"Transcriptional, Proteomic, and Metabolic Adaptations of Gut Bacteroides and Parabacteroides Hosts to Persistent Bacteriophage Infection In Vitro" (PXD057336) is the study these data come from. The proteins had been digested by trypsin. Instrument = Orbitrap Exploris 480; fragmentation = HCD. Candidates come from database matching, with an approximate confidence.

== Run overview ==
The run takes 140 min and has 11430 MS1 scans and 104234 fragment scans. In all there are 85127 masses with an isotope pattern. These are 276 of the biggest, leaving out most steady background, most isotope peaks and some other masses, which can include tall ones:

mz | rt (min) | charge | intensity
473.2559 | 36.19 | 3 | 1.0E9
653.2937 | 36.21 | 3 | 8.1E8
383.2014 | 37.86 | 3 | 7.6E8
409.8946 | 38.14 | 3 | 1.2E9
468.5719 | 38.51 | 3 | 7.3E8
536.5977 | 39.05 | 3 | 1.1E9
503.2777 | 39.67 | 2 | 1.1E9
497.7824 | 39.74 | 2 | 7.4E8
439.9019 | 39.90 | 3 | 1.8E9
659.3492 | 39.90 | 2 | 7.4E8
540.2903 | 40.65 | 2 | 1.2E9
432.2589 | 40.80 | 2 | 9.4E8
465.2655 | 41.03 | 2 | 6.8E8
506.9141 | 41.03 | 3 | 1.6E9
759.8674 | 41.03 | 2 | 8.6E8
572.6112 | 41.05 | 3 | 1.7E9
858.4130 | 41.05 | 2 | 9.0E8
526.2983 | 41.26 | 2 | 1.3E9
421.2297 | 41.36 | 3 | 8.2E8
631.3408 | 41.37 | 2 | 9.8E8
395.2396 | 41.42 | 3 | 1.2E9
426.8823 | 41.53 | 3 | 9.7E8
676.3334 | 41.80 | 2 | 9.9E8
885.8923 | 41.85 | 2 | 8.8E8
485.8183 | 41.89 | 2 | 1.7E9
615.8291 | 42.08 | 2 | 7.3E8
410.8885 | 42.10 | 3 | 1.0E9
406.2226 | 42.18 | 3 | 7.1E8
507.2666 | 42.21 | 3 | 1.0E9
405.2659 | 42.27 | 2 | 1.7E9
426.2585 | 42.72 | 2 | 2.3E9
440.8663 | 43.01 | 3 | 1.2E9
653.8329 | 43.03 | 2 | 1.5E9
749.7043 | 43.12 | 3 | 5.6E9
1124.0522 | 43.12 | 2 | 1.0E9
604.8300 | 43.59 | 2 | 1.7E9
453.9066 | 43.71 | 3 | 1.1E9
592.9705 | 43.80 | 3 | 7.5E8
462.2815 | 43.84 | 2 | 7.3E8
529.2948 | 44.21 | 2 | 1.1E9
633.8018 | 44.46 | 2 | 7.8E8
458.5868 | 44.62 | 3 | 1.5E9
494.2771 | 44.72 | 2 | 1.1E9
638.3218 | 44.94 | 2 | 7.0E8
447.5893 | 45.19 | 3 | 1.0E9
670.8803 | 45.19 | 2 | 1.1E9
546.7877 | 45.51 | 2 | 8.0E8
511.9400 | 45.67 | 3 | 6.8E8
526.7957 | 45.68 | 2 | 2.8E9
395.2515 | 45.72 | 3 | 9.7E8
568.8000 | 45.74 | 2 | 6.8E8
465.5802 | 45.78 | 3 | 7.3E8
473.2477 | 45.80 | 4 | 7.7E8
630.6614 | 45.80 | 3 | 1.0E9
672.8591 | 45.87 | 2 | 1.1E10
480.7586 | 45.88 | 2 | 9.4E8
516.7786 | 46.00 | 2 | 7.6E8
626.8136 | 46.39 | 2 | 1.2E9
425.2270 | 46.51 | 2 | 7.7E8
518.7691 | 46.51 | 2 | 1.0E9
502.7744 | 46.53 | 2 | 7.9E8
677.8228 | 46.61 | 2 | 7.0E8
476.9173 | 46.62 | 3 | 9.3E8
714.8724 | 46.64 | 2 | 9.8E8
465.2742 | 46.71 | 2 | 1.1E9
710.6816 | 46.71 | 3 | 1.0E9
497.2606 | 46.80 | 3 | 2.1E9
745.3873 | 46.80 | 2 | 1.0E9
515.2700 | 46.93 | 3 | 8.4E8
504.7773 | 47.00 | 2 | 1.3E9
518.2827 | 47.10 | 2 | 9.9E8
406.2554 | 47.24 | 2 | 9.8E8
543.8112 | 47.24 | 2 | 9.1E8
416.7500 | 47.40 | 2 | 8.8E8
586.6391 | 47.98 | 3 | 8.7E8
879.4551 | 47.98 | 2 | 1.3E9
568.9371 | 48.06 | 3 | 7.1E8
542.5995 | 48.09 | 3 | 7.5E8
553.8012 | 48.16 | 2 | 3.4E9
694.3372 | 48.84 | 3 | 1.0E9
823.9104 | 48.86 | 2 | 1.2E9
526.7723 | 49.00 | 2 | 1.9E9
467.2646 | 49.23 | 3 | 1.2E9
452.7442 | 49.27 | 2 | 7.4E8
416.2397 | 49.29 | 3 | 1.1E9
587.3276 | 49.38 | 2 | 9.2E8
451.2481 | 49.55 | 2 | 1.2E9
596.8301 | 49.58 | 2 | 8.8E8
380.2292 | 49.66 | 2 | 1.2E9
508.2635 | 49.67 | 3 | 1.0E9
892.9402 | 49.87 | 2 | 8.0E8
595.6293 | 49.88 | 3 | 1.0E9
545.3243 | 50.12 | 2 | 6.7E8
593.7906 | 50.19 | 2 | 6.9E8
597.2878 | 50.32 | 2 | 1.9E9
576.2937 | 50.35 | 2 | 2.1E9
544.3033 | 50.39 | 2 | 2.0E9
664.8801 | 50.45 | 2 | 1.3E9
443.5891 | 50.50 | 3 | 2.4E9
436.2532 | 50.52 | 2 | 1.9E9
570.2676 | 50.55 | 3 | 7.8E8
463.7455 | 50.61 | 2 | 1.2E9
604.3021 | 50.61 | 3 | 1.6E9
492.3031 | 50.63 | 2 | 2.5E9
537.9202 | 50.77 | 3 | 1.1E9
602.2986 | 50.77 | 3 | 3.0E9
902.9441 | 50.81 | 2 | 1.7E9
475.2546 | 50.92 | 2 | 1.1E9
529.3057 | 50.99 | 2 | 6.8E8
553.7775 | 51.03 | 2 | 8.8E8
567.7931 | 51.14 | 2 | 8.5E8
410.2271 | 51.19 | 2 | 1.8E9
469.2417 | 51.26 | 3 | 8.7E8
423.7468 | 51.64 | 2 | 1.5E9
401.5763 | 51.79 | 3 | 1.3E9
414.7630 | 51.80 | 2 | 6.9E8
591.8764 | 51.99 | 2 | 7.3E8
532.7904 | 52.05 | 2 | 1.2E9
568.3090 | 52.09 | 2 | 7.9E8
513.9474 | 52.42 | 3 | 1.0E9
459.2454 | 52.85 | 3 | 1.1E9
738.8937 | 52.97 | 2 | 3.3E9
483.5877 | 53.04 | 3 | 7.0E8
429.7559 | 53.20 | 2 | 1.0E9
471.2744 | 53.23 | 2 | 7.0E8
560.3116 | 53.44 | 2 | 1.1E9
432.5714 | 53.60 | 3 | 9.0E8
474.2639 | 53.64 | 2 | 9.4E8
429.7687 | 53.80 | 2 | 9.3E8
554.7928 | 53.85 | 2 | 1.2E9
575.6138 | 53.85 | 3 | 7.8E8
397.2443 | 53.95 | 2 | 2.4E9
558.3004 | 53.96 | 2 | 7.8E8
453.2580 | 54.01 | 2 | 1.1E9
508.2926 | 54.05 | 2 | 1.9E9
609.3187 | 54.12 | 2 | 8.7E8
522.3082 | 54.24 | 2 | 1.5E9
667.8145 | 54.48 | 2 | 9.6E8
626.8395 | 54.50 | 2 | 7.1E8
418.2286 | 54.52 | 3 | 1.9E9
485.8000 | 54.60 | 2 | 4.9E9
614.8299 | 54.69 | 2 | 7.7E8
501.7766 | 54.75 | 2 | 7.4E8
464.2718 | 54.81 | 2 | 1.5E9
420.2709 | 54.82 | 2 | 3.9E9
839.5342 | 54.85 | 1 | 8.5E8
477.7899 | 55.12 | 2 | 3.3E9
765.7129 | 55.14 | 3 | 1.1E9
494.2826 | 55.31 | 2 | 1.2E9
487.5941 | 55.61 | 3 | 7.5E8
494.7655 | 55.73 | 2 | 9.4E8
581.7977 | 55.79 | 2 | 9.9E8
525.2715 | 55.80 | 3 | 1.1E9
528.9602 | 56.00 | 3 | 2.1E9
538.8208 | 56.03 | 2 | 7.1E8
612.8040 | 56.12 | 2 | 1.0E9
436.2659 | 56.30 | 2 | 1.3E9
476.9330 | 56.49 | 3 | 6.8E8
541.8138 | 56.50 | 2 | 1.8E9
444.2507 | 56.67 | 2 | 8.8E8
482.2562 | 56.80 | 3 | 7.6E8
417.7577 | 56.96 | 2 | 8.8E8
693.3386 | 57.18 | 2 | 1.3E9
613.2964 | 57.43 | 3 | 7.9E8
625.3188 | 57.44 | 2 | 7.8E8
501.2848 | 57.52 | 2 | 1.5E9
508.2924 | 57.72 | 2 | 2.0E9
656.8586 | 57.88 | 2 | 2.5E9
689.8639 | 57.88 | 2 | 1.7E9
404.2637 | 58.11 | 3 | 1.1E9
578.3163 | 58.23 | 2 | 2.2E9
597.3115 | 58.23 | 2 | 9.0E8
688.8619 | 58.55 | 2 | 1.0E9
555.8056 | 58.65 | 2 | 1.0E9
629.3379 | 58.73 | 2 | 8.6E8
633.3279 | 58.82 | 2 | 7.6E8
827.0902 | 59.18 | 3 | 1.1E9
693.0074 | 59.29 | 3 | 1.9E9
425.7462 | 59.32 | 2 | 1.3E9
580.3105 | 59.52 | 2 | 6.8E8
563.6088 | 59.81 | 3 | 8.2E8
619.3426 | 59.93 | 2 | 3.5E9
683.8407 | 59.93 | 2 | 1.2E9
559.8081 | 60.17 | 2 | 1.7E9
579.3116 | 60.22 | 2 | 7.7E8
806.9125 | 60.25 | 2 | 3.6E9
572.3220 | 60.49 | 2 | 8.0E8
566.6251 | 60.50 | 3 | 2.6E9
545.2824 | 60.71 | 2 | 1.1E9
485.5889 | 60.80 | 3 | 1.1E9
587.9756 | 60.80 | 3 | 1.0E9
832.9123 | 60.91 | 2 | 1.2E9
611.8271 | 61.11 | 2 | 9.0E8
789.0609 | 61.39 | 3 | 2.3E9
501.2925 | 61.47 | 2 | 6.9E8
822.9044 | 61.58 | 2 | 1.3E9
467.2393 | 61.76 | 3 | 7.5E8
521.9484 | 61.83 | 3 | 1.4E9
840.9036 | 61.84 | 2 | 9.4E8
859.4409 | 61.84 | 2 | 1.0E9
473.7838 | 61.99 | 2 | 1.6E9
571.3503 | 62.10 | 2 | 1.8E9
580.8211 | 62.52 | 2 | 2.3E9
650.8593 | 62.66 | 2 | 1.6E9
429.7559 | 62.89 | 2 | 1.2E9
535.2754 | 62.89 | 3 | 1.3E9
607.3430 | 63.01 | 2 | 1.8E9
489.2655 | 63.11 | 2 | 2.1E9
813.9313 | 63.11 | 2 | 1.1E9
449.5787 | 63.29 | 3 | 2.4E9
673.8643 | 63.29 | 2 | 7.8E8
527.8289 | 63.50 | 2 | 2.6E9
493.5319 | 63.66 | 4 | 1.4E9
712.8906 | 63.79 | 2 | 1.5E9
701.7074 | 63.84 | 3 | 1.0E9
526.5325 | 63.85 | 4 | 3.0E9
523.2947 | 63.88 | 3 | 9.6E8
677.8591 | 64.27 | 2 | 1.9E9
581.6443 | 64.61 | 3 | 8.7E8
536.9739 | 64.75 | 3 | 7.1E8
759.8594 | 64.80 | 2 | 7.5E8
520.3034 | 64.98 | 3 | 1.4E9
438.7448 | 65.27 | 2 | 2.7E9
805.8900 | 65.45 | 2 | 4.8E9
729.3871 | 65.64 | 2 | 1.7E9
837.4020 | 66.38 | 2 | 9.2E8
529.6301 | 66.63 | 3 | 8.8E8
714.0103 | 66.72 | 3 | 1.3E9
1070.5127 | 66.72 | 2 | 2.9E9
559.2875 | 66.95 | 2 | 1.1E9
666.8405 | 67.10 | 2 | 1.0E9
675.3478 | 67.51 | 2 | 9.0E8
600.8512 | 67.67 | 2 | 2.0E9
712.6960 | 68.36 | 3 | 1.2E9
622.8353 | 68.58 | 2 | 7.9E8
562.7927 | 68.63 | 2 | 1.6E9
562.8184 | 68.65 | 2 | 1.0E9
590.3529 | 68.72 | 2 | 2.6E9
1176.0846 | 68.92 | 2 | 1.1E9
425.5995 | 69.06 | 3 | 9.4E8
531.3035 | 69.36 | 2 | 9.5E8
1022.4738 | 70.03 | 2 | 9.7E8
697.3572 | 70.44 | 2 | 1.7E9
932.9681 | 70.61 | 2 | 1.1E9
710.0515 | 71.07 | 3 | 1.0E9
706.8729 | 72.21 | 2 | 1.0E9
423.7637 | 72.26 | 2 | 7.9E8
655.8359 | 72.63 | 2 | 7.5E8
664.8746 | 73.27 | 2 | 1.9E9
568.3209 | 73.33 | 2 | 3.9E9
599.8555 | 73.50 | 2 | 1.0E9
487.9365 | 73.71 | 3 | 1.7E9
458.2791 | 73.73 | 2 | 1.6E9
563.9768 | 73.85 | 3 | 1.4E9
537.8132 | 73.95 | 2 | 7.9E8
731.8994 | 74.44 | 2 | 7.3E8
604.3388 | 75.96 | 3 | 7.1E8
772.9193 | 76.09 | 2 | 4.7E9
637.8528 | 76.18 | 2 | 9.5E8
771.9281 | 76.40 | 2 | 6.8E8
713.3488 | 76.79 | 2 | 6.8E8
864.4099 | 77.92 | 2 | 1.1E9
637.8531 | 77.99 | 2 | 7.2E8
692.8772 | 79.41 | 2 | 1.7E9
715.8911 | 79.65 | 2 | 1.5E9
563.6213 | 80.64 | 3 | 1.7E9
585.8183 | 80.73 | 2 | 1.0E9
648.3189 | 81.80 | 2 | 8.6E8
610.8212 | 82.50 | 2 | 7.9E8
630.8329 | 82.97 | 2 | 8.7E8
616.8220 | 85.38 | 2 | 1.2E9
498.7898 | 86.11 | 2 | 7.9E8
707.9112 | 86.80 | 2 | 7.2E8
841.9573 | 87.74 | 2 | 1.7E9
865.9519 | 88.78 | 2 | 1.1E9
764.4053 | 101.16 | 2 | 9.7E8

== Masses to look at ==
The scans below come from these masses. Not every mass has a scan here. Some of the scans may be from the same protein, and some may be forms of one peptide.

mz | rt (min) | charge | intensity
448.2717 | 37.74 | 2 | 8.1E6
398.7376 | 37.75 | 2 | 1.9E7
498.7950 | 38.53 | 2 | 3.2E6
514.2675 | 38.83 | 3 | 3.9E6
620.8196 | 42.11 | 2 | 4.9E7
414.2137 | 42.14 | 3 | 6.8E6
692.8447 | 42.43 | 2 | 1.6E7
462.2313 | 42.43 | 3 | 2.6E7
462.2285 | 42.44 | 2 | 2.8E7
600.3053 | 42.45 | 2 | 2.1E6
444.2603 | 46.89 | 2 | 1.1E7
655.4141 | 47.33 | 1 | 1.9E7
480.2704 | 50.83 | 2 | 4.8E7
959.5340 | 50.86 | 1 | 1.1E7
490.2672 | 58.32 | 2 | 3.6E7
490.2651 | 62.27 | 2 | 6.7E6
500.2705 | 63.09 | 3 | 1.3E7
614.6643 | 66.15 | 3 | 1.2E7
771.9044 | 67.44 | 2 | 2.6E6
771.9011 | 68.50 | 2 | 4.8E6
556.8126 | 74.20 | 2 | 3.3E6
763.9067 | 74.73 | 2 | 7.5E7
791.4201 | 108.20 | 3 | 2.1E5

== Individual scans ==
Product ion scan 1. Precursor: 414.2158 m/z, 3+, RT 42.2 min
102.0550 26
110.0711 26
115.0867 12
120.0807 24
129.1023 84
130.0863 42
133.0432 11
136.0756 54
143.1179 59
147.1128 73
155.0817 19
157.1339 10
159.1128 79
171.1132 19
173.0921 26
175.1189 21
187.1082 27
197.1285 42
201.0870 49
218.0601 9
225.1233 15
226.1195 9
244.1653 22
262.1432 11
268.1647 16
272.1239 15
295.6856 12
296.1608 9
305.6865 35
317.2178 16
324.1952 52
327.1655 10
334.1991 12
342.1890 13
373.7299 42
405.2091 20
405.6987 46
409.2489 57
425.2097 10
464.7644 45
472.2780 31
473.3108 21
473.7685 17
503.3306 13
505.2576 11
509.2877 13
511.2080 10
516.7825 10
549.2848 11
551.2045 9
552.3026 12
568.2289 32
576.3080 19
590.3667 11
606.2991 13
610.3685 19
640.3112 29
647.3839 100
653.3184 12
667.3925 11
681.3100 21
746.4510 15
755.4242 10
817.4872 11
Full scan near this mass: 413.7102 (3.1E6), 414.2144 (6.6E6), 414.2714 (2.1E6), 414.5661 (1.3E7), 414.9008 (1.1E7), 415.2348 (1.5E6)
Leading candidate: RGQYTYPLDK
Probability: 99%
Other possibilities: none
Protein: V-type ATP synthase alpha chain (atpA, A0A414ZWA2, Bacteroides intestinalis)
What each peak is: 147.1128 y1; 262.1432 y2; 472.2780 y4; 342.1890 b3; 505.2576 b4; 606.2991 b5; 129.1023 y1-H2O; 130.0863 y1-NH3; 136.0756 imm Y

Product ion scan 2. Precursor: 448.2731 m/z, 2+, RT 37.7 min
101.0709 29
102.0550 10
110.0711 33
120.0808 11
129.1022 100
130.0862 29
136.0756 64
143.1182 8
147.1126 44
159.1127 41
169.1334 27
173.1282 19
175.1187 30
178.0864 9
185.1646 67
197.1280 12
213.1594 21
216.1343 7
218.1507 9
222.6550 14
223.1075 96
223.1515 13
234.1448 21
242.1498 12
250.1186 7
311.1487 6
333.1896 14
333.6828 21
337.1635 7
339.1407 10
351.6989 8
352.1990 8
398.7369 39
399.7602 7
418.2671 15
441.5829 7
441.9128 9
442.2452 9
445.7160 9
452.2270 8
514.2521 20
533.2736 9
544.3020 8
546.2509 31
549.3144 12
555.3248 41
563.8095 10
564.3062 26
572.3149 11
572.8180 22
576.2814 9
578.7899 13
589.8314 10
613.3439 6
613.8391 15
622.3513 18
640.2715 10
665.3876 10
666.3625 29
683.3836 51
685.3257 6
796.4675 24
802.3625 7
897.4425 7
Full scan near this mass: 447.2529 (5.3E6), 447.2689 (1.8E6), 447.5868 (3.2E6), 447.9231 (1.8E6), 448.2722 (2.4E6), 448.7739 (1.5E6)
Leading candidate: VLQHAISK
Probability: 99%
Other possibilities: none
Protein: V-type ATP synthase alpha chain (atpA, A0A414ZWA2, Bacteroides intestinalis)
What each peak is: 147.1126 y1; 234.1448 y2; 418.2671 y4; 555.3248 y5; 683.3836 y6; 796.4675 y7; 398.7369 y7++; 213.1594 b2; 549.3144 b5; 129.1022 y1-H2O; 130.0862 y1-NH3; 216.1343 y2-H2O; 666.3625 y6-NH3; 333.1896 y6-H2O++; 333.6828 y6-NH3++; 185.1646 a2; 337.1635 int. QHA; 101.0709 imm Q; 110.0711 imm H

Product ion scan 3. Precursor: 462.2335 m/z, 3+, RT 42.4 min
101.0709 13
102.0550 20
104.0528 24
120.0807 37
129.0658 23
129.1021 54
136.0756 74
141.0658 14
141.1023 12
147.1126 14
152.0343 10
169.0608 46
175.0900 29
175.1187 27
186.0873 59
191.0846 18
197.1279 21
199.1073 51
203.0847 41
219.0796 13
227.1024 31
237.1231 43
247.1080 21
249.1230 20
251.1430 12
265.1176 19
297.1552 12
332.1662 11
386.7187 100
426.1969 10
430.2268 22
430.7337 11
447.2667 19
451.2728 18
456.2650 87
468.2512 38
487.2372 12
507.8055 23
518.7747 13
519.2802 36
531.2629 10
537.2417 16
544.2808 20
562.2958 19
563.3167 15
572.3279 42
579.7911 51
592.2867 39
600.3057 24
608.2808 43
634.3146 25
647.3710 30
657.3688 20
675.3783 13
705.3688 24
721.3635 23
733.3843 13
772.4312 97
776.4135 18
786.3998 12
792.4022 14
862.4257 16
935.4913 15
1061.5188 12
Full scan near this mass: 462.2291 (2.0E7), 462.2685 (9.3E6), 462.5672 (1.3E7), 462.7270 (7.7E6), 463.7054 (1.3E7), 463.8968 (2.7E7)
Leading candidate: GQYTYPLDKGSR
Probability: 99%
Other possibilities: none
Protein: V-type ATP synthase alpha chain (atpA, A0A414ZWA2, Bacteroides intestinalis)
What each peak is: 175.1187 y1; 447.2667 y4; 562.2958 y5; 675.3783 y6; 772.4312 y7; 386.7187 y7++; 935.4913 y8; 468.2512 y8++; 518.7747 y9++; 600.3057 y10++; 186.0873 b2; 544.2808 y5-H2O; 657.3688 y6-H2O; 169.0608 b2-NH3; 101.0709 imm Q; 136.0756 imm Y
Apparently also in the isolation window: M(+15.99)AIANTMR [z=2] - 219.0796 b2; 332.1662 b3; 592.2867 y5; 705.3688 y6; 776.4135 y7

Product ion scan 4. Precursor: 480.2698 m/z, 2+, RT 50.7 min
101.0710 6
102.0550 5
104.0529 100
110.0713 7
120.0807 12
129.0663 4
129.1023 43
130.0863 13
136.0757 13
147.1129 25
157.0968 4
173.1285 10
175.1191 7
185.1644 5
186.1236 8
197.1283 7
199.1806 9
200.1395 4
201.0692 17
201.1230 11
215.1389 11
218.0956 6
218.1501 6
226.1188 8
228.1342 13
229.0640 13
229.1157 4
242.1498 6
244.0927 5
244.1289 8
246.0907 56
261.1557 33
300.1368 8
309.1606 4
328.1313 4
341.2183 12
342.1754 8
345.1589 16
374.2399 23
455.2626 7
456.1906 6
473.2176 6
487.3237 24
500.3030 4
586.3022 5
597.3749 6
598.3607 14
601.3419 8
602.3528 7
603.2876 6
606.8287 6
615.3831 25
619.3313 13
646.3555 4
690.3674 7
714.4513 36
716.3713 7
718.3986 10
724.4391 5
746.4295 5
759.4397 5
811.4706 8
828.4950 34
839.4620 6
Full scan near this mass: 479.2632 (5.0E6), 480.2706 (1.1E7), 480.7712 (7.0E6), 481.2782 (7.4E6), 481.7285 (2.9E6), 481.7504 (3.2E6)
Leading candidate: MNVQIINK
Probability: 99%
Other possibilities: none
Protein: Deoxyuridine 5'-triphosphate nucleotidohydrolase (dut, A0A412YLS7, Bacteroides intestinalis)
What each peak is: 147.1129 y1; 261.1557 y2; 374.2399 y3; 487.3237 y4; 615.3831 y5; 714.4513 y6; 828.4950 y7; 246.0907 b2; 345.1589 b3; 473.2176 b4; 586.3022 b5; 129.1023 y1-H2O; 130.0863 y1-NH3; 244.1289 y2-NH3; 598.3607 y5-NH3; 811.4706 y7-NH3; 229.0640 b2-NH3; 328.1313 b3-NH3; 456.1906 b4-NH3; 218.0956 a2; 200.1395 int. VQ-CO; 228.1342 int. VQ; 242.1498 int. QI; 341.2183 int. VQI; 342.1754 int. NVQ; 455.2626 int. NVQI; 101.0710 imm Q; 104.0529 imm M

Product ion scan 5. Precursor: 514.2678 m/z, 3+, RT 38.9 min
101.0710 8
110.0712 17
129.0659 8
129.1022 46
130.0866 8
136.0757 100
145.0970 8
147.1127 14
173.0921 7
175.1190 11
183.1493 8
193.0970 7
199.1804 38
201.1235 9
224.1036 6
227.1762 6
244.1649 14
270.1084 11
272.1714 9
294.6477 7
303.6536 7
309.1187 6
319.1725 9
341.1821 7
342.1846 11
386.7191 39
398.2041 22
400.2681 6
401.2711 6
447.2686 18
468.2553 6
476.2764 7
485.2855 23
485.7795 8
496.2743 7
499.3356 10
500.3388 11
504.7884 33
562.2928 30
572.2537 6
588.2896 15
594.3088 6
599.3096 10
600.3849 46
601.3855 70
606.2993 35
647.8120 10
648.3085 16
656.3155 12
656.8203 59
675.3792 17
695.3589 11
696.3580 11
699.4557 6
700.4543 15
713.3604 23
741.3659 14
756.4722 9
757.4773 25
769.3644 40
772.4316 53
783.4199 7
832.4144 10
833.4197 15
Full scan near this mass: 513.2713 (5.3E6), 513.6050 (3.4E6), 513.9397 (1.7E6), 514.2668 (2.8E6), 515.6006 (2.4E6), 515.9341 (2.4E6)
Against scan 3, this peptide measures about 156.10 Da heavier. The peaks in common include scan 3's y1, y4, y5, y6, y7, y7++ and y8++. Shifted by that mass: that scan's b2 to 342.1846 (b3 here).
Leading candidate: RGQYTYPLDKGSR
Probability: 99%
Other possibilities: none
Protein: V-type ATP synthase alpha chain (atpA, A0A414ZWA2, Bacteroides intestinalis)
What each peak is: 175.1190 y1; 319.1725 y3; 447.2686 y4; 562.2928 y5; 675.3792 y6; 772.4316 y7; 386.7191 y7++; 468.2553 y8++; 342.1846 b3; 606.2993 b5; 303.6536 b5++; 769.3644 b6; 588.2896 b5-H2O; 294.6477 b5-H2O++; 741.3659 a6; 101.0710 imm Q; 136.0757 imm Y

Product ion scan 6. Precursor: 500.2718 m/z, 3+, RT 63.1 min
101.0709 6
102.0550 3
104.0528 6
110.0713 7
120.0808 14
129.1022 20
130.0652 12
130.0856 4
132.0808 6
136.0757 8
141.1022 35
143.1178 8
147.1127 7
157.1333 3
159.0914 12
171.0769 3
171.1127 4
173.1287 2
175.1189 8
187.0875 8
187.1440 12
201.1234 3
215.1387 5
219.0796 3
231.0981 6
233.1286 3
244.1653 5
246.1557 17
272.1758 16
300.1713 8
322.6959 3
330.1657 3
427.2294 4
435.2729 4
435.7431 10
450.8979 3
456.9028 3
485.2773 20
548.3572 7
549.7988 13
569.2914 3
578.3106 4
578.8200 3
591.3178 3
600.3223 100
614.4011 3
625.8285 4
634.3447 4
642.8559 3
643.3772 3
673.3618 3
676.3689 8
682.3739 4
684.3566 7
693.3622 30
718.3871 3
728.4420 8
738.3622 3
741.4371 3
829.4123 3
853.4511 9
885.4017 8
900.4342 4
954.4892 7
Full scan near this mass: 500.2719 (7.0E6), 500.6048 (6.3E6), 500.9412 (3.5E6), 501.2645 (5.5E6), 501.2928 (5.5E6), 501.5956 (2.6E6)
Leading candidate: LWTEVPERLEAR
Probability: 99%
Other possibilities: none
Protein: Crp/Fnr family transcriptional regulator (DWX27_15040, A0A415AN32, Bacteroides intestinalis)
What each peak is: 175.1189 y1; 246.1557 y2; 322.6959 y5++; 435.7431 y7++; 485.2773 y8++; 549.7988 y9++; 600.3223 y10++; 693.3622 y11++; 300.1713 b2; 853.4511 y7-NH3; 427.2294 y7-NH3++; 591.3178 y10-H2O++; 684.3566 y11-H2O++; 272.1758 a2; 231.0981 int. TE; 330.1657 int. TEV; 102.0550 imm E; 159.0914 imm W

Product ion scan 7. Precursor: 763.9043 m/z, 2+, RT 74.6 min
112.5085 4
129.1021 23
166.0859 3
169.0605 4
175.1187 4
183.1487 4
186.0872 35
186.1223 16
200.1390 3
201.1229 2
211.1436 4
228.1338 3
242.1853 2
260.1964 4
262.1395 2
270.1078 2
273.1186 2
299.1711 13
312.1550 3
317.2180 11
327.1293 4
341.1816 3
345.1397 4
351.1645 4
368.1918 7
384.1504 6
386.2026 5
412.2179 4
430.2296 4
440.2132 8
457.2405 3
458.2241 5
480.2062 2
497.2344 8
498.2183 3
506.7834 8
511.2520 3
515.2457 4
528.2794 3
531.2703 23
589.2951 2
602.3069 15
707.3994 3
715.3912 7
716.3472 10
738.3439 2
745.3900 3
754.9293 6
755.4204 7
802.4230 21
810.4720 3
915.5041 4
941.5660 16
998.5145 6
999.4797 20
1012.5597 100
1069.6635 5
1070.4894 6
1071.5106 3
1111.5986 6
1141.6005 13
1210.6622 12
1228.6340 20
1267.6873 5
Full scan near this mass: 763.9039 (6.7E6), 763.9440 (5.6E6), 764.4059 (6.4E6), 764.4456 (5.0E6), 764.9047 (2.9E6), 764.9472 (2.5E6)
Leading candidate: ANLSEPISLAPMQR
Probability: 99%
Other possibilities: none
Protein: Deoxyuridine 5'-triphosphate nucleotidohydrolase (dut, A0A412YLS7, Bacteroides intestinalis)
What each peak is: 175.1187 y1; 531.2703 y4; 602.3069 y5; 715.3912 y6; 802.4230 y7; 915.5041 y8; 1012.5597 y9; 506.7834 y9++; 1141.6005 y10; 1228.6340 y11; 186.0872 b2; 299.1711 b3; 386.2026 b4; 515.2457 b5; 169.0605 b2-NH3; 368.1918 b4-H2O; 497.2344 b5-H2O; 498.2183 b5-NH3; 183.1487 int. PI-CO; 200.1390 int. NL-CO; 201.1229 int. LS; 211.1436 int. PI; 228.1338 int. NL
Apparently also in the isolation window: GGETLKPSIDLVGKI [z=2] - 260.1964 y2; 317.2180 y3; 345.1397 b4; 458.2241 b5; 941.5660 y9; 998.5145 b10; 1069.6635 y10; 1111.5986 b11; 1210.6622 b12; 1267.6873 b13

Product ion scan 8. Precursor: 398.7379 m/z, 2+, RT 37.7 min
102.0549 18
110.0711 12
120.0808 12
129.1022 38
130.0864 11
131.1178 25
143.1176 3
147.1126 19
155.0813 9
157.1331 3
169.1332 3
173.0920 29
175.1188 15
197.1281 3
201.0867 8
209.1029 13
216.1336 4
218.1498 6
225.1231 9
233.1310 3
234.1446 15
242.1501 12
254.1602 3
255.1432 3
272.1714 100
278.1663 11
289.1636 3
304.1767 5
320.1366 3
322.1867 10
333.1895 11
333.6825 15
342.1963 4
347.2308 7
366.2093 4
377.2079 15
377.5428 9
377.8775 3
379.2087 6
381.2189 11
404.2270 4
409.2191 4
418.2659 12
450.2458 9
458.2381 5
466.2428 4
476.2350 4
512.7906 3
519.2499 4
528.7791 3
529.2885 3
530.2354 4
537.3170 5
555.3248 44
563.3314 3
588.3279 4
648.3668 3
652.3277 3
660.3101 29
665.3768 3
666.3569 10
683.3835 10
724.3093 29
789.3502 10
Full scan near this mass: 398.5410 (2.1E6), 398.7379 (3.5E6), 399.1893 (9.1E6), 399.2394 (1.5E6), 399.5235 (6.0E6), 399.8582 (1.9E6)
Against scan 2, this peptide measures about 99.07 Da lighter. The two peak together, so the shorter may have broken off the longer in the ion source. The peaks in common include scan 2's y1, y2, y4, y5 and y6. Moved by the same mass: scan 2's b5 to 450.2458 (b4 here).
Leading candidate: LQHAISK
Probability: 99%
Other possibilities: none
Protein: V-type ATP synthase alpha chain (atpA, A0A414ZWA2, Bacteroides intestinalis)
What each peak is: 147.1126 y1; 234.1446 y2; 347.2308 y3; 418.2659 y4; 555.3248 y5; 278.1663 y5++; 683.3835 y6; 342.1963 y6++; 242.1501 b2; 379.2087 b3; 450.2458 b4; 563.3314 b5; 129.1022 y1-H2O; 130.0864 y1-NH3; 216.1336 y2-H2O; 537.3170 y5-H2O; 665.3768 y6-H2O; 666.3569 y6-NH3; 333.1895 y6-H2O++; 333.6825 y6-NH3++; 225.1231 b2-NH3; 322.1867 int. HAI; 409.2191 int. HAIS; 110.0711 imm H

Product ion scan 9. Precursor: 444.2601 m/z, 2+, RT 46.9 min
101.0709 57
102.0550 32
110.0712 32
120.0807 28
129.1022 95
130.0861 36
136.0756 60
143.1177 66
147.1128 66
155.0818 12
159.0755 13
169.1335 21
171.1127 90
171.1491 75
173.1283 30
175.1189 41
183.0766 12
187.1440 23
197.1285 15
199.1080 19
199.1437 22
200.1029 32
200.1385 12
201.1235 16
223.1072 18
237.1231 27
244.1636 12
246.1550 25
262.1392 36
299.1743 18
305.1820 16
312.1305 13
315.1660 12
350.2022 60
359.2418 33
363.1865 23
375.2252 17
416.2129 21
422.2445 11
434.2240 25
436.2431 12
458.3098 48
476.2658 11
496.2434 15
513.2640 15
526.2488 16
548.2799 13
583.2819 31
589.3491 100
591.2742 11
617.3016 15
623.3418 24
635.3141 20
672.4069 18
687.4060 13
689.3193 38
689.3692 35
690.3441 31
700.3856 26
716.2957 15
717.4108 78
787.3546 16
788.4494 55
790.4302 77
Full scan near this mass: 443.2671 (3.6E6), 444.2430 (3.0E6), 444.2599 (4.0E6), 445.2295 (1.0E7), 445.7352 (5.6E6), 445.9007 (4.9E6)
Leading candidate: VAQMVIAR
Probability: 99%
Other possibilities: none
Protein: Deoxyuridine 5'-triphosphate nucleotidohydrolase (dut, A0A412YLS7, Bacteroides intestinalis)
What each peak is: 175.1189 y1; 246.1550 y2; 359.2418 y3; 458.3098 y4; 589.3491 y5; 717.4108 y6; 788.4494 y7; 171.1127 b2; 299.1743 b3; 700.3856 y6-NH3; 143.1177 a2; 101.0709 imm Q

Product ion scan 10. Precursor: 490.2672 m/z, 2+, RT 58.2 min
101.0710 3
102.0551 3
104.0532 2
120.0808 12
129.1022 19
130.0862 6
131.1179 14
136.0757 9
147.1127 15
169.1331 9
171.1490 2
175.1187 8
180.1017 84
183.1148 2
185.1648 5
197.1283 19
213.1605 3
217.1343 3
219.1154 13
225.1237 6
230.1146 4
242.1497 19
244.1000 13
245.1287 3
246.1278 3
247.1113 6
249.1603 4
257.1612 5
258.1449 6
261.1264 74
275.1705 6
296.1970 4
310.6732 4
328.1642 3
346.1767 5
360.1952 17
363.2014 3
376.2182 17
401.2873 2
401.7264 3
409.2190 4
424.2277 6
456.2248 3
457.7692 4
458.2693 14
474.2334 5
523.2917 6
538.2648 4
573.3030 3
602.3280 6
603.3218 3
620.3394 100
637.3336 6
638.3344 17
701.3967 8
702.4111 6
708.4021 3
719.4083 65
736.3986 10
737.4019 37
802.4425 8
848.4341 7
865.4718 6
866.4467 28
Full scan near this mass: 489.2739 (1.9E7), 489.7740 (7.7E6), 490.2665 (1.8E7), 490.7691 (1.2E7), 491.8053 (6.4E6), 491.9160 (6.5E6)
Leading candidate: IM(+15.99)VPFTQK
Probability: 99%
Other possibilities: none
Protein: V-type ATP synthase alpha chain (atpA, A0A414ZWA2, Bacteroides intestinalis)
What each peak is: 147.1127 y1; 275.1705 y2; 376.2182 y3; 523.2917 y4; 620.3394 y5; 310.6732 y5++; 719.4083 y6; 866.4467 y7; 261.1264 b2; 360.1952 b3; 129.1022 y1-H2O; 130.0862 y1-NH3; 257.1612 y2-H2O; 258.1449 y2-NH3; 602.3280 y5-H2O; 701.3967 y6-H2O; 802.4425 y7-CH4SO; 848.4341 y7-H2O; 197.1283 b2-CH4SO; 296.1970 b3-CH4SO; 458.2693 precursor-CH4SO++; 217.1343 int. PF-CO; 219.1154 int. M(+15.99)V-CO; 230.1146 int. TQ; 245.1287 int. PF; 247.1113 int. M(+15.99)V; 328.1642 int. PFT-H2O; 346.1767 int. PFT; 474.2334 int. PFTQ; 101.0710 imm Q; 104.0532 imm M; 120.0808 imm F
Apparently also in the isolation window: LQVVESFR [z=2] - 175.1187 y1; 242.1497 b2; 409.2190 y3; 538.2648 y4; 637.3336 y5; 736.3986 y6

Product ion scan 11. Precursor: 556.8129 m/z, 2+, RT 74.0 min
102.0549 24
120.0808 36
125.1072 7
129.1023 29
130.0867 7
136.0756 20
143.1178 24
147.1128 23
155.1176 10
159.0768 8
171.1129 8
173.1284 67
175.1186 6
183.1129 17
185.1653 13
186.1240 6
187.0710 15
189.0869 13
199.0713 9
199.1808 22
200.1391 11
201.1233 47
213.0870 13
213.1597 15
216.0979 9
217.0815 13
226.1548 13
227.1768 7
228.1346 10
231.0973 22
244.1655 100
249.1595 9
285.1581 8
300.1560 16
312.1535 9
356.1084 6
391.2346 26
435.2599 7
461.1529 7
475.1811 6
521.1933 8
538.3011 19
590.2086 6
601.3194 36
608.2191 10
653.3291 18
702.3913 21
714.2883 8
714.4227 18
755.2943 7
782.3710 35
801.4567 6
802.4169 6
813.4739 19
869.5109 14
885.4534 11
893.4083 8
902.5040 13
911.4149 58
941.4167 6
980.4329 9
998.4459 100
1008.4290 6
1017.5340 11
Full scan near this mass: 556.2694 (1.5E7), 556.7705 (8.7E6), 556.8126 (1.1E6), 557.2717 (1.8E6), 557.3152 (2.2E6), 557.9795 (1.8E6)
Leading candidate: GEIVIPDLEK
Probability: 90%
Other possibilities: none
Protein: Crp/Fnr family transcriptional regulator (DWX27_15040, A0A415AN32, Bacteroides intestinalis)
What each peak is: 147.1128 y1; 601.3194 y5; 813.4739 y7; 187.0710 b2; 300.1560 b3; 129.1023 y1-H2O; 130.0867 y1-NH3; 159.0768 a2; 102.0549 imm E
Apparently also in the isolation window: ISEEDFFPK [z=2] - 201.1233 b2; 244.1655 y2; 391.2346 y3; 538.3011 y4; 653.3291 y5; 782.3710 y6; 911.4149 y7; 998.4459 y8

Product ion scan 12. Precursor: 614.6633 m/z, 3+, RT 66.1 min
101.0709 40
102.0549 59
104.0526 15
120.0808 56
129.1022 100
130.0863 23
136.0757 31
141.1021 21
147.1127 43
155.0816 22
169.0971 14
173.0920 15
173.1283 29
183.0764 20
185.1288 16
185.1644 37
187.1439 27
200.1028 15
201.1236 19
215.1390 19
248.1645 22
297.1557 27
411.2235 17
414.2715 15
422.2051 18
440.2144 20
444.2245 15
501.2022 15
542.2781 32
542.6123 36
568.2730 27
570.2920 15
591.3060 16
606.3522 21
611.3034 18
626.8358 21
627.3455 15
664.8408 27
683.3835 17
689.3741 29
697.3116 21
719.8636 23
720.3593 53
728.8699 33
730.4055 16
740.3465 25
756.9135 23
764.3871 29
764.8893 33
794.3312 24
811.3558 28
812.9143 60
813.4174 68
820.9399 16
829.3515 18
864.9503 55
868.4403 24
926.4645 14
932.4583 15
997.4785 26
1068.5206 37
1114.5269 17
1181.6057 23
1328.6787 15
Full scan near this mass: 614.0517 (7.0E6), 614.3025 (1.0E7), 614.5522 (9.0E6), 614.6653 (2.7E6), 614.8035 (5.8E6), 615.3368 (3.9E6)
Leading candidate: ITDFILSHIERPSGEK
Probability: 90%
Other possibilities: none
Protein: Crp/Fnr family transcriptional regulator (DWX27_15040, A0A415AN32, Bacteroides intestinalis)
What each peak is: 147.1127 y1; 570.2920 y10++; 626.8358 y11++; 683.3835 y12++; 756.9135 y13++; 864.9503 y15++; 215.1390 b2; 129.1022 y1-H2O; 130.0863 y1-NH3; 187.1439 a2; 102.0549 imm E; 120.0808 imm F
Apparently also in the isolation window: EAKEQENPAQFLAEKEAEYTK [z=4] - 411.2235 y3; 611.3034 y5; 740.3465 y6; 868.4403 y7; 997.4785 y8; 1068.5206 y9; 1181.6057 y10; 1328.6787 y11

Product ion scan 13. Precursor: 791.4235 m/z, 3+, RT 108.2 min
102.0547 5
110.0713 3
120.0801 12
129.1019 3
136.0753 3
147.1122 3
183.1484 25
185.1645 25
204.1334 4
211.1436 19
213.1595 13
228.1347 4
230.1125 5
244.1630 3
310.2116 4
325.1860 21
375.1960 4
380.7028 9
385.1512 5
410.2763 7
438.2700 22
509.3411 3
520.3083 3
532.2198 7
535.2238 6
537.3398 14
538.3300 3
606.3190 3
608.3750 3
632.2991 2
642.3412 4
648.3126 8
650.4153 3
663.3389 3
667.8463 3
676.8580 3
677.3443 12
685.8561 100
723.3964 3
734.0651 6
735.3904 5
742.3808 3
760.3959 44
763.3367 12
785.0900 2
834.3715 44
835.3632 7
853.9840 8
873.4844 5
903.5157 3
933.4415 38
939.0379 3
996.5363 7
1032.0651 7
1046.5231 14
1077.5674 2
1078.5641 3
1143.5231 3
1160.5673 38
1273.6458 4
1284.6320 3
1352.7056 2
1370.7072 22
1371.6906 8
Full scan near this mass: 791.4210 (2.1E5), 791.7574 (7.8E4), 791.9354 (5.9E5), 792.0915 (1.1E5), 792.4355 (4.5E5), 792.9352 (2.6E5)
Leading candidate: VIDTVNPIVEGGTGFIPGPFGTGK
Probability: 90%
Other possibilities: none
Protein: V-type ATP synthase alpha chain (atpA, A0A414ZWA2, Bacteroides intestinalis)
What each peak is: 147.1122 y1; 204.1334 y2; 606.3190 y6; 663.3389 y7; 760.3959 y8; 380.7028 y8++; 873.4844 y9; 1077.5674 y11; 213.1595 b2; 642.3412 b6; 1352.7056 b14; 129.1019 y1-H2O; 742.3808 y8-H2O; 185.1645 a2; 102.0547 imm E; 120.0801 imm F; 1078.5641 y11 M+1
Apparently also in the isolation window: LVPINLVADIC(+57.02)GNGK [z=2] - 310.2116 b3; 375.1960 y4; 535.2238 y5; 537.3398 b5; 648.3126 y6; 763.3367 y7; 834.3715 y8; 933.4415 y9; 1046.5231 y10; 1160.5673 y11; 1273.6458 y12; 1370.7072 y13

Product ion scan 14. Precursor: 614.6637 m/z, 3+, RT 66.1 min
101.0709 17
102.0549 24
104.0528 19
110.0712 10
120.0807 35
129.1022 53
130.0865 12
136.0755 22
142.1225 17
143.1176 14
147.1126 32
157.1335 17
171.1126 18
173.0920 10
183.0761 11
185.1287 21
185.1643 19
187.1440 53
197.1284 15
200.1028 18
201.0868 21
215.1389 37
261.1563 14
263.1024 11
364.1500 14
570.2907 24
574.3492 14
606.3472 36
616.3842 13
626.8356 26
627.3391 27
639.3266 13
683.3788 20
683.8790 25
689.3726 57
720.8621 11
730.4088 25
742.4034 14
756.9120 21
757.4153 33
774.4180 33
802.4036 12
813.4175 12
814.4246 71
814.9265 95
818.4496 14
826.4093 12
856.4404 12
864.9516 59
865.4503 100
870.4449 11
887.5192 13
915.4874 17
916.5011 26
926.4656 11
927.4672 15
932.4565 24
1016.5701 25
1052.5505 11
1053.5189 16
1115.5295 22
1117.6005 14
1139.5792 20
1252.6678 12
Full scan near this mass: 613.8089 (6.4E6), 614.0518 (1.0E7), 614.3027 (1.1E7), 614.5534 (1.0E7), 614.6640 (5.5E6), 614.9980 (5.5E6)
Same precursor as scan 12 and at about the same time. The peaks in common include scan 12's b2, y1, y10++, y11++, y12++, y13++ and y15++.
Leading candidate: ITDFILSHIERPSGEK
Probability: 99%
Other possibilities: none
Protein: Crp/Fnr family transcriptional regulator (DWX27_15040, A0A415AN32, Bacteroides intestinalis)
What each peak is: 147.1126 y1; 802.4036 y7; 915.4874 y8; 1052.5505 y9; 1139.5792 y10; 570.2907 y10++; 1252.6678 y11; 626.8356 y11++; 683.3788 y12++; 756.9120 y13++; 814.4246 y14++; 864.9516 y15++; 215.1389 b2; 129.1022 y1-H2O; 130.0865 y1-NH3; 856.4404 y15-NH3++; 197.1284 b2-H2O; 187.1440 a2; 364.1500 int. TDF; 102.0549 imm E; 110.0712 imm H; 120.0807 imm F; 627.3391 y11++ M+1; 683.8790 y12++ M+1; 757.4153 y13++ M+1; 814.9265 y14++ M+1; 865.4503 y15++ M+1

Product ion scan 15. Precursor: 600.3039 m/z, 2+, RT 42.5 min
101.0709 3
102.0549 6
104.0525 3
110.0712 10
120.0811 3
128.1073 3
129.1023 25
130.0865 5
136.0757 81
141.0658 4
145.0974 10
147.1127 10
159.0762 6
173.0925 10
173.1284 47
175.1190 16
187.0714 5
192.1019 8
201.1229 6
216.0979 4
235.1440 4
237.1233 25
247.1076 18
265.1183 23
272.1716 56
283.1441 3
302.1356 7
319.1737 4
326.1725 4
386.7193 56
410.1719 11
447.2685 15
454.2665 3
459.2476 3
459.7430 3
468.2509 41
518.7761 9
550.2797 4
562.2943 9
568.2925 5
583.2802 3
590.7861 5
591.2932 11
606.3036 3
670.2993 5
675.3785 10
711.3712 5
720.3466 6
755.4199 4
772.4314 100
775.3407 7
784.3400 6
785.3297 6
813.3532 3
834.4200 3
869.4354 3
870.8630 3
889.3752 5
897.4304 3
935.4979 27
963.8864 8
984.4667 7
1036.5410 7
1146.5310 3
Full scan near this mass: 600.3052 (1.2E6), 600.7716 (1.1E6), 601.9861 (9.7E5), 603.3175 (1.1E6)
Against scan 3, the neutral mass is about 185.09 Da lighter. The two peak together, so the shorter may have broken off the longer in the ion source. The peaks in common include scan 3's y4, y5, y6, y7, y7++, y8, y8++ and y9++.
Leading candidate: YTYPLDKGSR
Probability: 99%
Other possibilities: none
Protein: V-type ATP synthase alpha chain (atpA, A0A414ZWA2, Bacteroides intestinalis)
What each peak is: 175.1190 y1; 319.1737 y3; 447.2685 y4; 562.2943 y5; 675.3785 y6; 772.4314 y7; 386.7193 y7++; 935.4979 y8; 468.2509 y8++; 1036.5410 y9; 518.7761 y9++; 265.1183 b2; 459.2476 y8-H2O++; 247.1076 b2-H2O; 410.1719 b3-H2O; 237.1233 a2; 326.1725 int. PLD; 454.2665 int. PLDK; 136.0757 imm Y

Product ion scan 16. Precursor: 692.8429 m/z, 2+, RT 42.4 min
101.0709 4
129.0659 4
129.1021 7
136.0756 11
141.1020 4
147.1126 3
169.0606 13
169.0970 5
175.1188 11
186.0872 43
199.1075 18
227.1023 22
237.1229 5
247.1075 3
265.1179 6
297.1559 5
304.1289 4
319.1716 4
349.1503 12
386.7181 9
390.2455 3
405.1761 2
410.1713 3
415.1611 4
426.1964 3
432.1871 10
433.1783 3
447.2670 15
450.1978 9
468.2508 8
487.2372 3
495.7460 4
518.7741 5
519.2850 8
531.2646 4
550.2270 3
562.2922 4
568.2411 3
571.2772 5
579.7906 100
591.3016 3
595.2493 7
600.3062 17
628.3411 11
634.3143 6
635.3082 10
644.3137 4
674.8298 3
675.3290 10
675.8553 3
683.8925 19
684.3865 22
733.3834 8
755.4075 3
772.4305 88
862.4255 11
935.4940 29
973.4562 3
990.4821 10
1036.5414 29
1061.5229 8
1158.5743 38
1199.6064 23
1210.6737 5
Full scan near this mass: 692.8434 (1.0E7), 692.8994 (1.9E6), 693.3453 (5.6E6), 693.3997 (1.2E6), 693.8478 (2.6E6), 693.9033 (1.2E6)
The same neutral mass as scan 3, in a different charge state and at about the same time. Shared peaks include that scan's y4, y5, y7, y7++, y8, y8++, y9++ and y10++.
Leading candidate: GQYTYPLDKGSR
Probability: 90%
Other possibilities: none
Protein: V-type ATP synthase alpha chain (atpA, A0A414ZWA2, Bacteroides intestinalis)
What each peak is: 175.1188 y1; 319.1716 y3; 447.2670 y4; 562.2922 y5; 772.4305 y7; 386.7181 y7++; 935.4940 y8; 468.2508 y8++; 1036.5414 y9; 518.7741 y9++; 1199.6064 y10; 600.3062 y10++; 186.0872 b2; 349.1503 b3; 450.1978 b4; 755.4075 y7-NH3; 591.3016 y10-H2O++; 169.0606 b2-NH3; 432.1871 b4-H2O; 595.2493 b5-H2O; 237.1229 int. YT-CO; 247.1075 int. YT-H2O; 265.1179 int. YT; 101.0709 imm Q; 136.0756 imm Y

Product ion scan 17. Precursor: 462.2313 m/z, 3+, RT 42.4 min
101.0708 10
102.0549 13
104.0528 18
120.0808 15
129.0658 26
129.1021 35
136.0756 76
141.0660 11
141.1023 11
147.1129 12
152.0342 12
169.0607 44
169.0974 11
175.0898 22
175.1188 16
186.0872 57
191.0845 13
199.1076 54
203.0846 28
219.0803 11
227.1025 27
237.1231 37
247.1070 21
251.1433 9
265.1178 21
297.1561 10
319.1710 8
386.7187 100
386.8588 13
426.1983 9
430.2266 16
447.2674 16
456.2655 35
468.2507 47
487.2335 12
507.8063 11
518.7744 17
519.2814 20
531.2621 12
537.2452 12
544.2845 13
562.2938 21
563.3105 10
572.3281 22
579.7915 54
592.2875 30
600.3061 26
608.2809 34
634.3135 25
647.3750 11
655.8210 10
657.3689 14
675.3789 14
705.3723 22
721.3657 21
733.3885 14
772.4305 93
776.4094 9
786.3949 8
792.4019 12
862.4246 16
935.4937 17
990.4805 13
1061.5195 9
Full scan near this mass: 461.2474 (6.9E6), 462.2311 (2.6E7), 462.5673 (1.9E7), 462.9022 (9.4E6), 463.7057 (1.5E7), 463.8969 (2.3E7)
The same neutral mass as scan 16, at another charge and at about the same time. Shared peaks include that scan's y4, y5, y7, y7++, y8, y8++, y9++ and y10++.
Leading candidate: GQYTYPLDKGSR
Probability: 99%
Other possibilities: none
Protein: V-type ATP synthase alpha chain (atpA, A0A414ZWA2, Bacteroides intestinalis)
What each peak is: 175.1188 y1; 319.1710 y3; 447.2674 y4; 562.2938 y5; 675.3789 y6; 772.4305 y7; 386.7187 y7++; 935.4937 y8; 468.2507 y8++; 518.7744 y9++; 600.3061 y10++; 186.0872 b2; 544.2845 y5-H2O; 657.3689 y6-H2O; 655.8210 y11-NH3++; 169.0607 b2-NH3; 237.1231 int. YT-CO; 247.1070 int. YT-H2O; 265.1178 int. YT; 101.0708 imm Q; 136.0756 imm Y
Apparently also in the isolation window: MAIANTM(+15.99)R [z=2] - 203.0846 b2; 537.2452 y4; 608.2809 y5; 721.3657 y6; 792.4019 y7

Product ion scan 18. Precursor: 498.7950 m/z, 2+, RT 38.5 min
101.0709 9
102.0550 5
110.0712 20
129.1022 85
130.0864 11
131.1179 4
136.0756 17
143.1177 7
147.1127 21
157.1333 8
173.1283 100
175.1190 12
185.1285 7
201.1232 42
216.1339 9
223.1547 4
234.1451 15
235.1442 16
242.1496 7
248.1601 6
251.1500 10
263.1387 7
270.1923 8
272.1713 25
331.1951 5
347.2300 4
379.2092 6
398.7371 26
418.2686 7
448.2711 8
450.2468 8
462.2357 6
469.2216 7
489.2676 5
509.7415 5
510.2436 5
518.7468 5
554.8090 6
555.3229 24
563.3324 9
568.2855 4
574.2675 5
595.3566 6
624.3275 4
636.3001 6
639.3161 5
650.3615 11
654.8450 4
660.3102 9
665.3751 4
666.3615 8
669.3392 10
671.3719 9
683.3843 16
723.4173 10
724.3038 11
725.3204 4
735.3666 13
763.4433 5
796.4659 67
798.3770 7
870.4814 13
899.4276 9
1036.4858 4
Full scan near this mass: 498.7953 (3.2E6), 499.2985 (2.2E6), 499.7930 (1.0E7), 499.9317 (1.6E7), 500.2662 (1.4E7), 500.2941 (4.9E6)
Against scan 2, this peptide measures about 101.04 Da heavier. The peaks in common include that scan's y1, y2, y4, y5, y6, y7 and y7++. Moved by the same mass: scan 2's b5 to 650.3615 (b6 here).
Leading candidate: TVLQHAISK
Probability: 99%
Other possibilities: none
Protein: V-type ATP synthase alpha chain (atpA, A0A414ZWA2, Bacteroides intestinalis)
What each peak is: 147.1127 y1; 234.1451 y2; 347.2300 y3; 418.2686 y4; 555.3229 y5; 683.3843 y6; 796.4659 y7; 398.7371 y7++; 448.2711 y8++; 201.1232 b2; 650.3615 b6; 763.4433 b7; 129.1022 y1-H2O; 130.0864 y1-NH3; 216.1339 y2-H2O; 665.3751 y6-H2O; 666.3615 y6-NH3; 173.1283 a2; 157.1333 int. AI-CO; 185.1285 int. AI; 242.1496 int. LQ; 379.2092 int. LQH; 450.2468 int. LQHA; 101.0709 imm Q; 110.0712 imm H
Apparently also in the isolation window: SKIQHTETVMYR [z=3] - 175.1190 y1; 469.2216 y3; 669.3392 y5; 798.3770 y6; 899.4276 y7; 1036.4858 y8

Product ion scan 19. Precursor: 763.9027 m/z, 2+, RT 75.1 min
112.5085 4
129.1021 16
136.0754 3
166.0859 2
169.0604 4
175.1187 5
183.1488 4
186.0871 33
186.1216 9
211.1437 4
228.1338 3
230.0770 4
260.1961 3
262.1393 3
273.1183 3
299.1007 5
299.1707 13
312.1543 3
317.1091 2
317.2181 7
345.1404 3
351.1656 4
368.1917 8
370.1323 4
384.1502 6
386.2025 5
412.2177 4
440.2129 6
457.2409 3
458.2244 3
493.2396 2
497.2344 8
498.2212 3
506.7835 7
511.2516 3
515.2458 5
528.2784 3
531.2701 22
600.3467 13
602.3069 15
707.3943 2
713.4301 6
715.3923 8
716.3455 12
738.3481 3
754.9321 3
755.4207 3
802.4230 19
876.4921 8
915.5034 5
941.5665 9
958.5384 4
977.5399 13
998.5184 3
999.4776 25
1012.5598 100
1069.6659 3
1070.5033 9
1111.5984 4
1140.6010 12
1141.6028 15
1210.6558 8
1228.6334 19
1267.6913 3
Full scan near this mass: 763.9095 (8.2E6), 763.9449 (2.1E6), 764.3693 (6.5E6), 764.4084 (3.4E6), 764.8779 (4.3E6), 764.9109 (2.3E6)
Same precursor as scan 7 and at about the same time. The peaks in common include that scan's y5, y6, y7, y8, y9, y9++, y10 and y11.
Leading candidate: ANLSEPISLAPMQR
Probability: 99%
Other possibilities: none
Protein: Deoxyuridine 5'-triphosphate nucleotidohydrolase (dut, A0A412YLS7, Bacteroides intestinalis)
What each peak is: 175.1187 y1; 531.2701 y4; 602.3069 y5; 715.3923 y6; 802.4230 y7; 915.5034 y8; 1012.5598 y9; 506.7835 y9++; 1141.6028 y10; 1228.6334 y11; 186.0871 b2; 299.1707 b3; 386.2025 b4; 515.2458 b5; 169.0604 b2-NH3; 368.1917 b4-H2O; 497.2344 b5-H2O; 498.2212 b5-NH3; 183.1488 int. PI-CO; 211.1437 int. PI; 228.1338 int. NL
Apparently also in the isolation window: GGETLKPSIDLVGKI [z=2] - 260.1961 y2; 317.2181 y3; 345.1404 b4; 458.2244 b5; 941.5665 y9; 998.5184 b10; 1069.6659 y10; 1111.5984 b11; 1267.6913 b13

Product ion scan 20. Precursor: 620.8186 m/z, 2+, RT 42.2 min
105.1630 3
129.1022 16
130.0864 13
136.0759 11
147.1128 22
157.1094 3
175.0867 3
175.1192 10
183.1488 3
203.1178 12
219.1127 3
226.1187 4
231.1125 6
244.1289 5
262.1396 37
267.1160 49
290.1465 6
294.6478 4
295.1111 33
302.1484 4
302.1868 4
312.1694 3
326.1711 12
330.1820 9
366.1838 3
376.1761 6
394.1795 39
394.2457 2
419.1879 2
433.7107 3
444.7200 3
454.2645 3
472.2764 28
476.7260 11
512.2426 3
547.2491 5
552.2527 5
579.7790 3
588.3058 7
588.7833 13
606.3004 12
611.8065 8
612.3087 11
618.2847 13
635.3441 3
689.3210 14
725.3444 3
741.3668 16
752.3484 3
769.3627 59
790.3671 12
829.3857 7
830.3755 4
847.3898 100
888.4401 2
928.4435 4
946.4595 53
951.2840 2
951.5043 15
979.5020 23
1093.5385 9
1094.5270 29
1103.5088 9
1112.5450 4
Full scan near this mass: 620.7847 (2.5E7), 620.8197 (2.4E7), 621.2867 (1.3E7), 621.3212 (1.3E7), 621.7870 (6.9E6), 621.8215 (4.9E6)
Same neutral mass as scan 1, at another charge and at about the same time. The peaks in common include that scan's b5, y1, y2 and y4.
Leading candidate: RGQYTYPLDK
Probability: 99%
Other possibilities: none
Protein: V-type ATP synthase alpha chain (atpA, A0A414ZWA2, Bacteroides intestinalis)
What each peak is: 147.1128 y1; 262.1396 y2; 472.2764 y4; 635.3441 y5; 606.3004 b5; 769.3627 b6; 433.7107 b7++; 979.5020 b8; 1094.5270 b9; 129.1022 y1-H2O; 130.0864 y1-NH3; 244.1289 y2-H2O; 454.2645 y4-H2O; 294.6478 b5-H2O++; 376.1761 b6-H2O++; 741.3668 a6; 951.5043 a8; 612.3087 precursor-NH3++; 326.1711 int. PLD; 136.0759 imm Y
Apparently also in the isolation window: M(+15.99)FVGTAAQEDR [z=2] - 175.1192 y1; 290.1465 y2; 295.1111 b2; 394.1795 b3; 419.1879 y3; 547.2491 y4; 552.2527 b5; 618.2847 y5; 689.3210 y6; 790.3671 y7; 847.3898 y8; 946.4595 y9

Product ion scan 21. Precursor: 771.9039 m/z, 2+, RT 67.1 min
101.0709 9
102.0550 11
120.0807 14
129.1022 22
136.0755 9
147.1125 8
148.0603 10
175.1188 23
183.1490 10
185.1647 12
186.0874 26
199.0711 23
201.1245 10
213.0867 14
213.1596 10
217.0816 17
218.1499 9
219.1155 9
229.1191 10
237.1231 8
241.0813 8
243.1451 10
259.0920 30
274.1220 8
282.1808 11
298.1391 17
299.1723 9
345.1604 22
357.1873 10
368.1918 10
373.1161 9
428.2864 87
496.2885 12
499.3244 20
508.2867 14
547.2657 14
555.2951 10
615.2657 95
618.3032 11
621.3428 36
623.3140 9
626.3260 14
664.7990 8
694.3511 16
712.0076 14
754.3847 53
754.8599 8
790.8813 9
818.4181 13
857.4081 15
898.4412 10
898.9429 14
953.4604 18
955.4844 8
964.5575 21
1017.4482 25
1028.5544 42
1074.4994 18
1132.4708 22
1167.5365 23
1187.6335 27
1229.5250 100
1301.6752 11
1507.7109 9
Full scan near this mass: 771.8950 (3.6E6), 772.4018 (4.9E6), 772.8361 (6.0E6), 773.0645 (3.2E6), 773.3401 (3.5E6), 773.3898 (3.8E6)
Compared with scan 7, the neutral mass is about 16.00 Da heavier. Shared peaks include scan 7's b2, b3 and y1. Shifted by that mass: that scan's y4 to 547.2657, y5 to 618.3032, y7 to 818.4181, y9 to 1028.5544.
Leading candidate: ANLSEPISLAPM(+15.99)QR
Probability: 90%
Other possibilities: none
Protein: Deoxyuridine 5'-triphosphate nucleotidohydrolase (dut, A0A412YLS7, Bacteroides intestinalis)
What each peak is: 175.1188 y1; 547.2657 y4; 618.3032 y5; 818.4181 y7; 1028.5544 y9; 186.0874 b2; 299.1723 b3; 964.5575 y9-CH4SO; 368.1918 b4-H2O; 101.0709 imm Q; 102.0550 imm E
Apparently also in the isolation window: ESVPDC(+57.02)YADLGYR [z=2] - 217.0816 b2; 508.2867 y4; 623.3140 y5; 694.3511 y6; 1017.4482 y8; 1132.4708 y9; 1229.5250 y10

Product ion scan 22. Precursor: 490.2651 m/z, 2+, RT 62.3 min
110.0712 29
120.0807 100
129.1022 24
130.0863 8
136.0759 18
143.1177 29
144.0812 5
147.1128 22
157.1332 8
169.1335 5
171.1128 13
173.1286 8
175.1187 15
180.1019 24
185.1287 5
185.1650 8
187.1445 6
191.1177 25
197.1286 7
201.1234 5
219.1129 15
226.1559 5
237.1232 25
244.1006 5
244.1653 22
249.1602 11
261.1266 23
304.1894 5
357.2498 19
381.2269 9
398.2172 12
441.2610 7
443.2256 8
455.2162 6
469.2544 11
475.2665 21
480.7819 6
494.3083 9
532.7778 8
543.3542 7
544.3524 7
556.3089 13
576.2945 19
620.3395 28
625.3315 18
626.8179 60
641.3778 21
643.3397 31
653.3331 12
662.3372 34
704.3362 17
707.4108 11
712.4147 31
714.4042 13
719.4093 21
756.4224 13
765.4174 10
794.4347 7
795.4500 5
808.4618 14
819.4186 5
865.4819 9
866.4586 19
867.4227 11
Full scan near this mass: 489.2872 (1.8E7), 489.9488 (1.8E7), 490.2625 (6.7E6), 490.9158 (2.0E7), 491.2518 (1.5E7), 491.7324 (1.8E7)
Same precursor as scan 10, but 4 min later. Shared peaks include that scan's b2, y1, y5 and y6.
Leading candidate: IM(+15.99)VPFTQK
Probability: 90%
Other possibilities: none
Protein: V-type ATP synthase alpha chain (atpA, A0A414ZWA2, Bacteroides intestinalis)
What each peak is: 147.1128 y1; 620.3395 y5; 719.4093 y6; 261.1266 b2; 129.1022 y1-H2O; 130.0863 y1-NH3; 197.1286 b2-CH4SO; 120.0807 imm F
Apparently also in the isolation window: KGAEGLSIAFLHPK [z=3] - 244.1653 y2; 381.2269 y3; 443.2256 b5; 494.3083 y4; 556.3089 b6; 641.3778 y5; 643.3397 b7; 712.4147 y6; 756.4224 b8

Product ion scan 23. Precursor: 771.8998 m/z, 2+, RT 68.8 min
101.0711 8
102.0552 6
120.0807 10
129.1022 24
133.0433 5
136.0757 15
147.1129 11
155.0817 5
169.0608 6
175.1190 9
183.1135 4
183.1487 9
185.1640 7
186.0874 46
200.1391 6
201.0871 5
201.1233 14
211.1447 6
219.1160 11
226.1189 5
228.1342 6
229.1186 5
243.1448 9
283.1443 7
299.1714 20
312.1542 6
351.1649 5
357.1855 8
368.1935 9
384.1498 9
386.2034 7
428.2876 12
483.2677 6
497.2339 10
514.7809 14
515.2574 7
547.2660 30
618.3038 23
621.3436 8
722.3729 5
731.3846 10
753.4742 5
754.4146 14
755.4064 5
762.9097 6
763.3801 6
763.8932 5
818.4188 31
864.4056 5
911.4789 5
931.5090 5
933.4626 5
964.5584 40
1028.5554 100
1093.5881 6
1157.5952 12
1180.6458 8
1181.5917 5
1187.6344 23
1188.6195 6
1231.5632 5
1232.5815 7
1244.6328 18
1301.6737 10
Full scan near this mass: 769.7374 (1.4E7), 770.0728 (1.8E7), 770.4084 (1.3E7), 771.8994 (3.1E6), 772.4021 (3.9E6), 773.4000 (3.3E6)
Same precursor as scan 21, but 2 min later. The peaks in common include scan 21's b2, b3, y1, y4, y5, y7 and y9.
Leading candidate: ANLSEPISLAPM(+15.99)QR
Probability: 99%
Other possibilities: none
Protein: Deoxyuridine 5'-triphosphate nucleotidohydrolase (dut, A0A412YLS7, Bacteroides intestinalis)
What each peak is: 175.1190 y1; 547.2660 y4; 618.3038 y5; 731.3846 y6; 818.4188 y7; 931.5090 y8; 1028.5554 y9; 514.7809 y9++; 1157.5952 y10; 1244.6328 y11; 186.0874 b2; 299.1714 b3; 386.2034 b4; 1093.5881 b11; 483.2677 y4-CH4SO; 964.5584 y9-CH4SO; 169.0608 b2-NH3; 368.1935 b4-H2O; 497.2339 b5-H2O; 763.3801 precursor-NH3++; 183.1135 int. LS-H2O; 183.1487 int. PI-CO; 200.1391 int. NL-CO; 201.1233 int. LS; 211.1447 int. PI; 228.1342 int. NL; 101.0711 imm Q; 102.0552 imm E

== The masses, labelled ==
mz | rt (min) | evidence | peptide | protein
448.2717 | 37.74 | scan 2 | VLQHAISK | atpA
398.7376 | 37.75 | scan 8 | LQHAISK | atpA
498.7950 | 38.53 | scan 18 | TVLQHAISK | atpA
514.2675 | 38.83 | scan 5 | RGQYTYPLDKGSR | atpA
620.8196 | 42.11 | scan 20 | RGQYTYPLDK | atpA
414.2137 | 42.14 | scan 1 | RGQYTYPLDK | atpA
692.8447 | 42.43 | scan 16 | GQYTYPLDKGSR | atpA
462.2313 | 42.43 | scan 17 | GQYTYPLDKGSR | atpA
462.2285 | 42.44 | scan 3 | GQYTYPLDKGSR | atpA
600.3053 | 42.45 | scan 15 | YTYPLDKGSR | atpA
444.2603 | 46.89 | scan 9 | VAQMVIAR | dut
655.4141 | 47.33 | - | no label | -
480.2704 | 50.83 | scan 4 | MNVQIINK | dut
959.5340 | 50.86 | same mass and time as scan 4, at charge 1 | MNVQIINK | dut
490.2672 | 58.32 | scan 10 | IM(+15.99)VPFTQK | atpA
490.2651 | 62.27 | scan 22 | IM(+15.99)VPFTQK | atpA
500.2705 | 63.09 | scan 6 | LWTEVPERLEAR | Crp/Fnr family transcriptional regulator (A0A415AN32)
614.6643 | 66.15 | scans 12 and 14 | ITDFILSHIERPSGEK | Crp/Fnr family transcriptional regulator (A0A415AN32)
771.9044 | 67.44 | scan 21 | ANLSEPISLAPM(+15.99)QR | dut
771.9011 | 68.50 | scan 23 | ANLSEPISLAPM(+15.99)QR | dut
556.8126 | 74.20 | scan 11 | GEIVIPDLEK | Crp/Fnr family transcriptional regulator (A0A415AN32)
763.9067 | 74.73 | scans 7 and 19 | ANLSEPISLAPMQR | dut
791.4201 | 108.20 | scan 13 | VIDTVNPIVEGGTGFIPGPFGTGK | atpA

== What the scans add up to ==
- Scans 1, 2, 3, 5, 8, 10, 13, 15, 16, 17, 18, 20 and 22: 9 peptides of V-type ATP synthase alpha chain (atpA, A0A414ZWA2, Bacteroides intestinalis). These scans cover residues 104-116, 147-154 and 218-250 of its 584 residues.
- Scans 4, 7, 9, 19, 21 and 23: 3 peptides of Deoxyuridine 5'-triphosphate nucleotidohydrolase (dut, A0A412YLS7, Bacteroides intestinalis). These scans cover residues 1-8, 28-41 and 109-116 of its 143 residues.
- Scans 6, 11, 12 and 14: 3 peptides of Crp/Fnr family transcriptional regulator (DWX27_15040, A0A415AN32, Bacteroides intestinalis). These scans cover residues 144-171 and 209-218 of its 221 residues.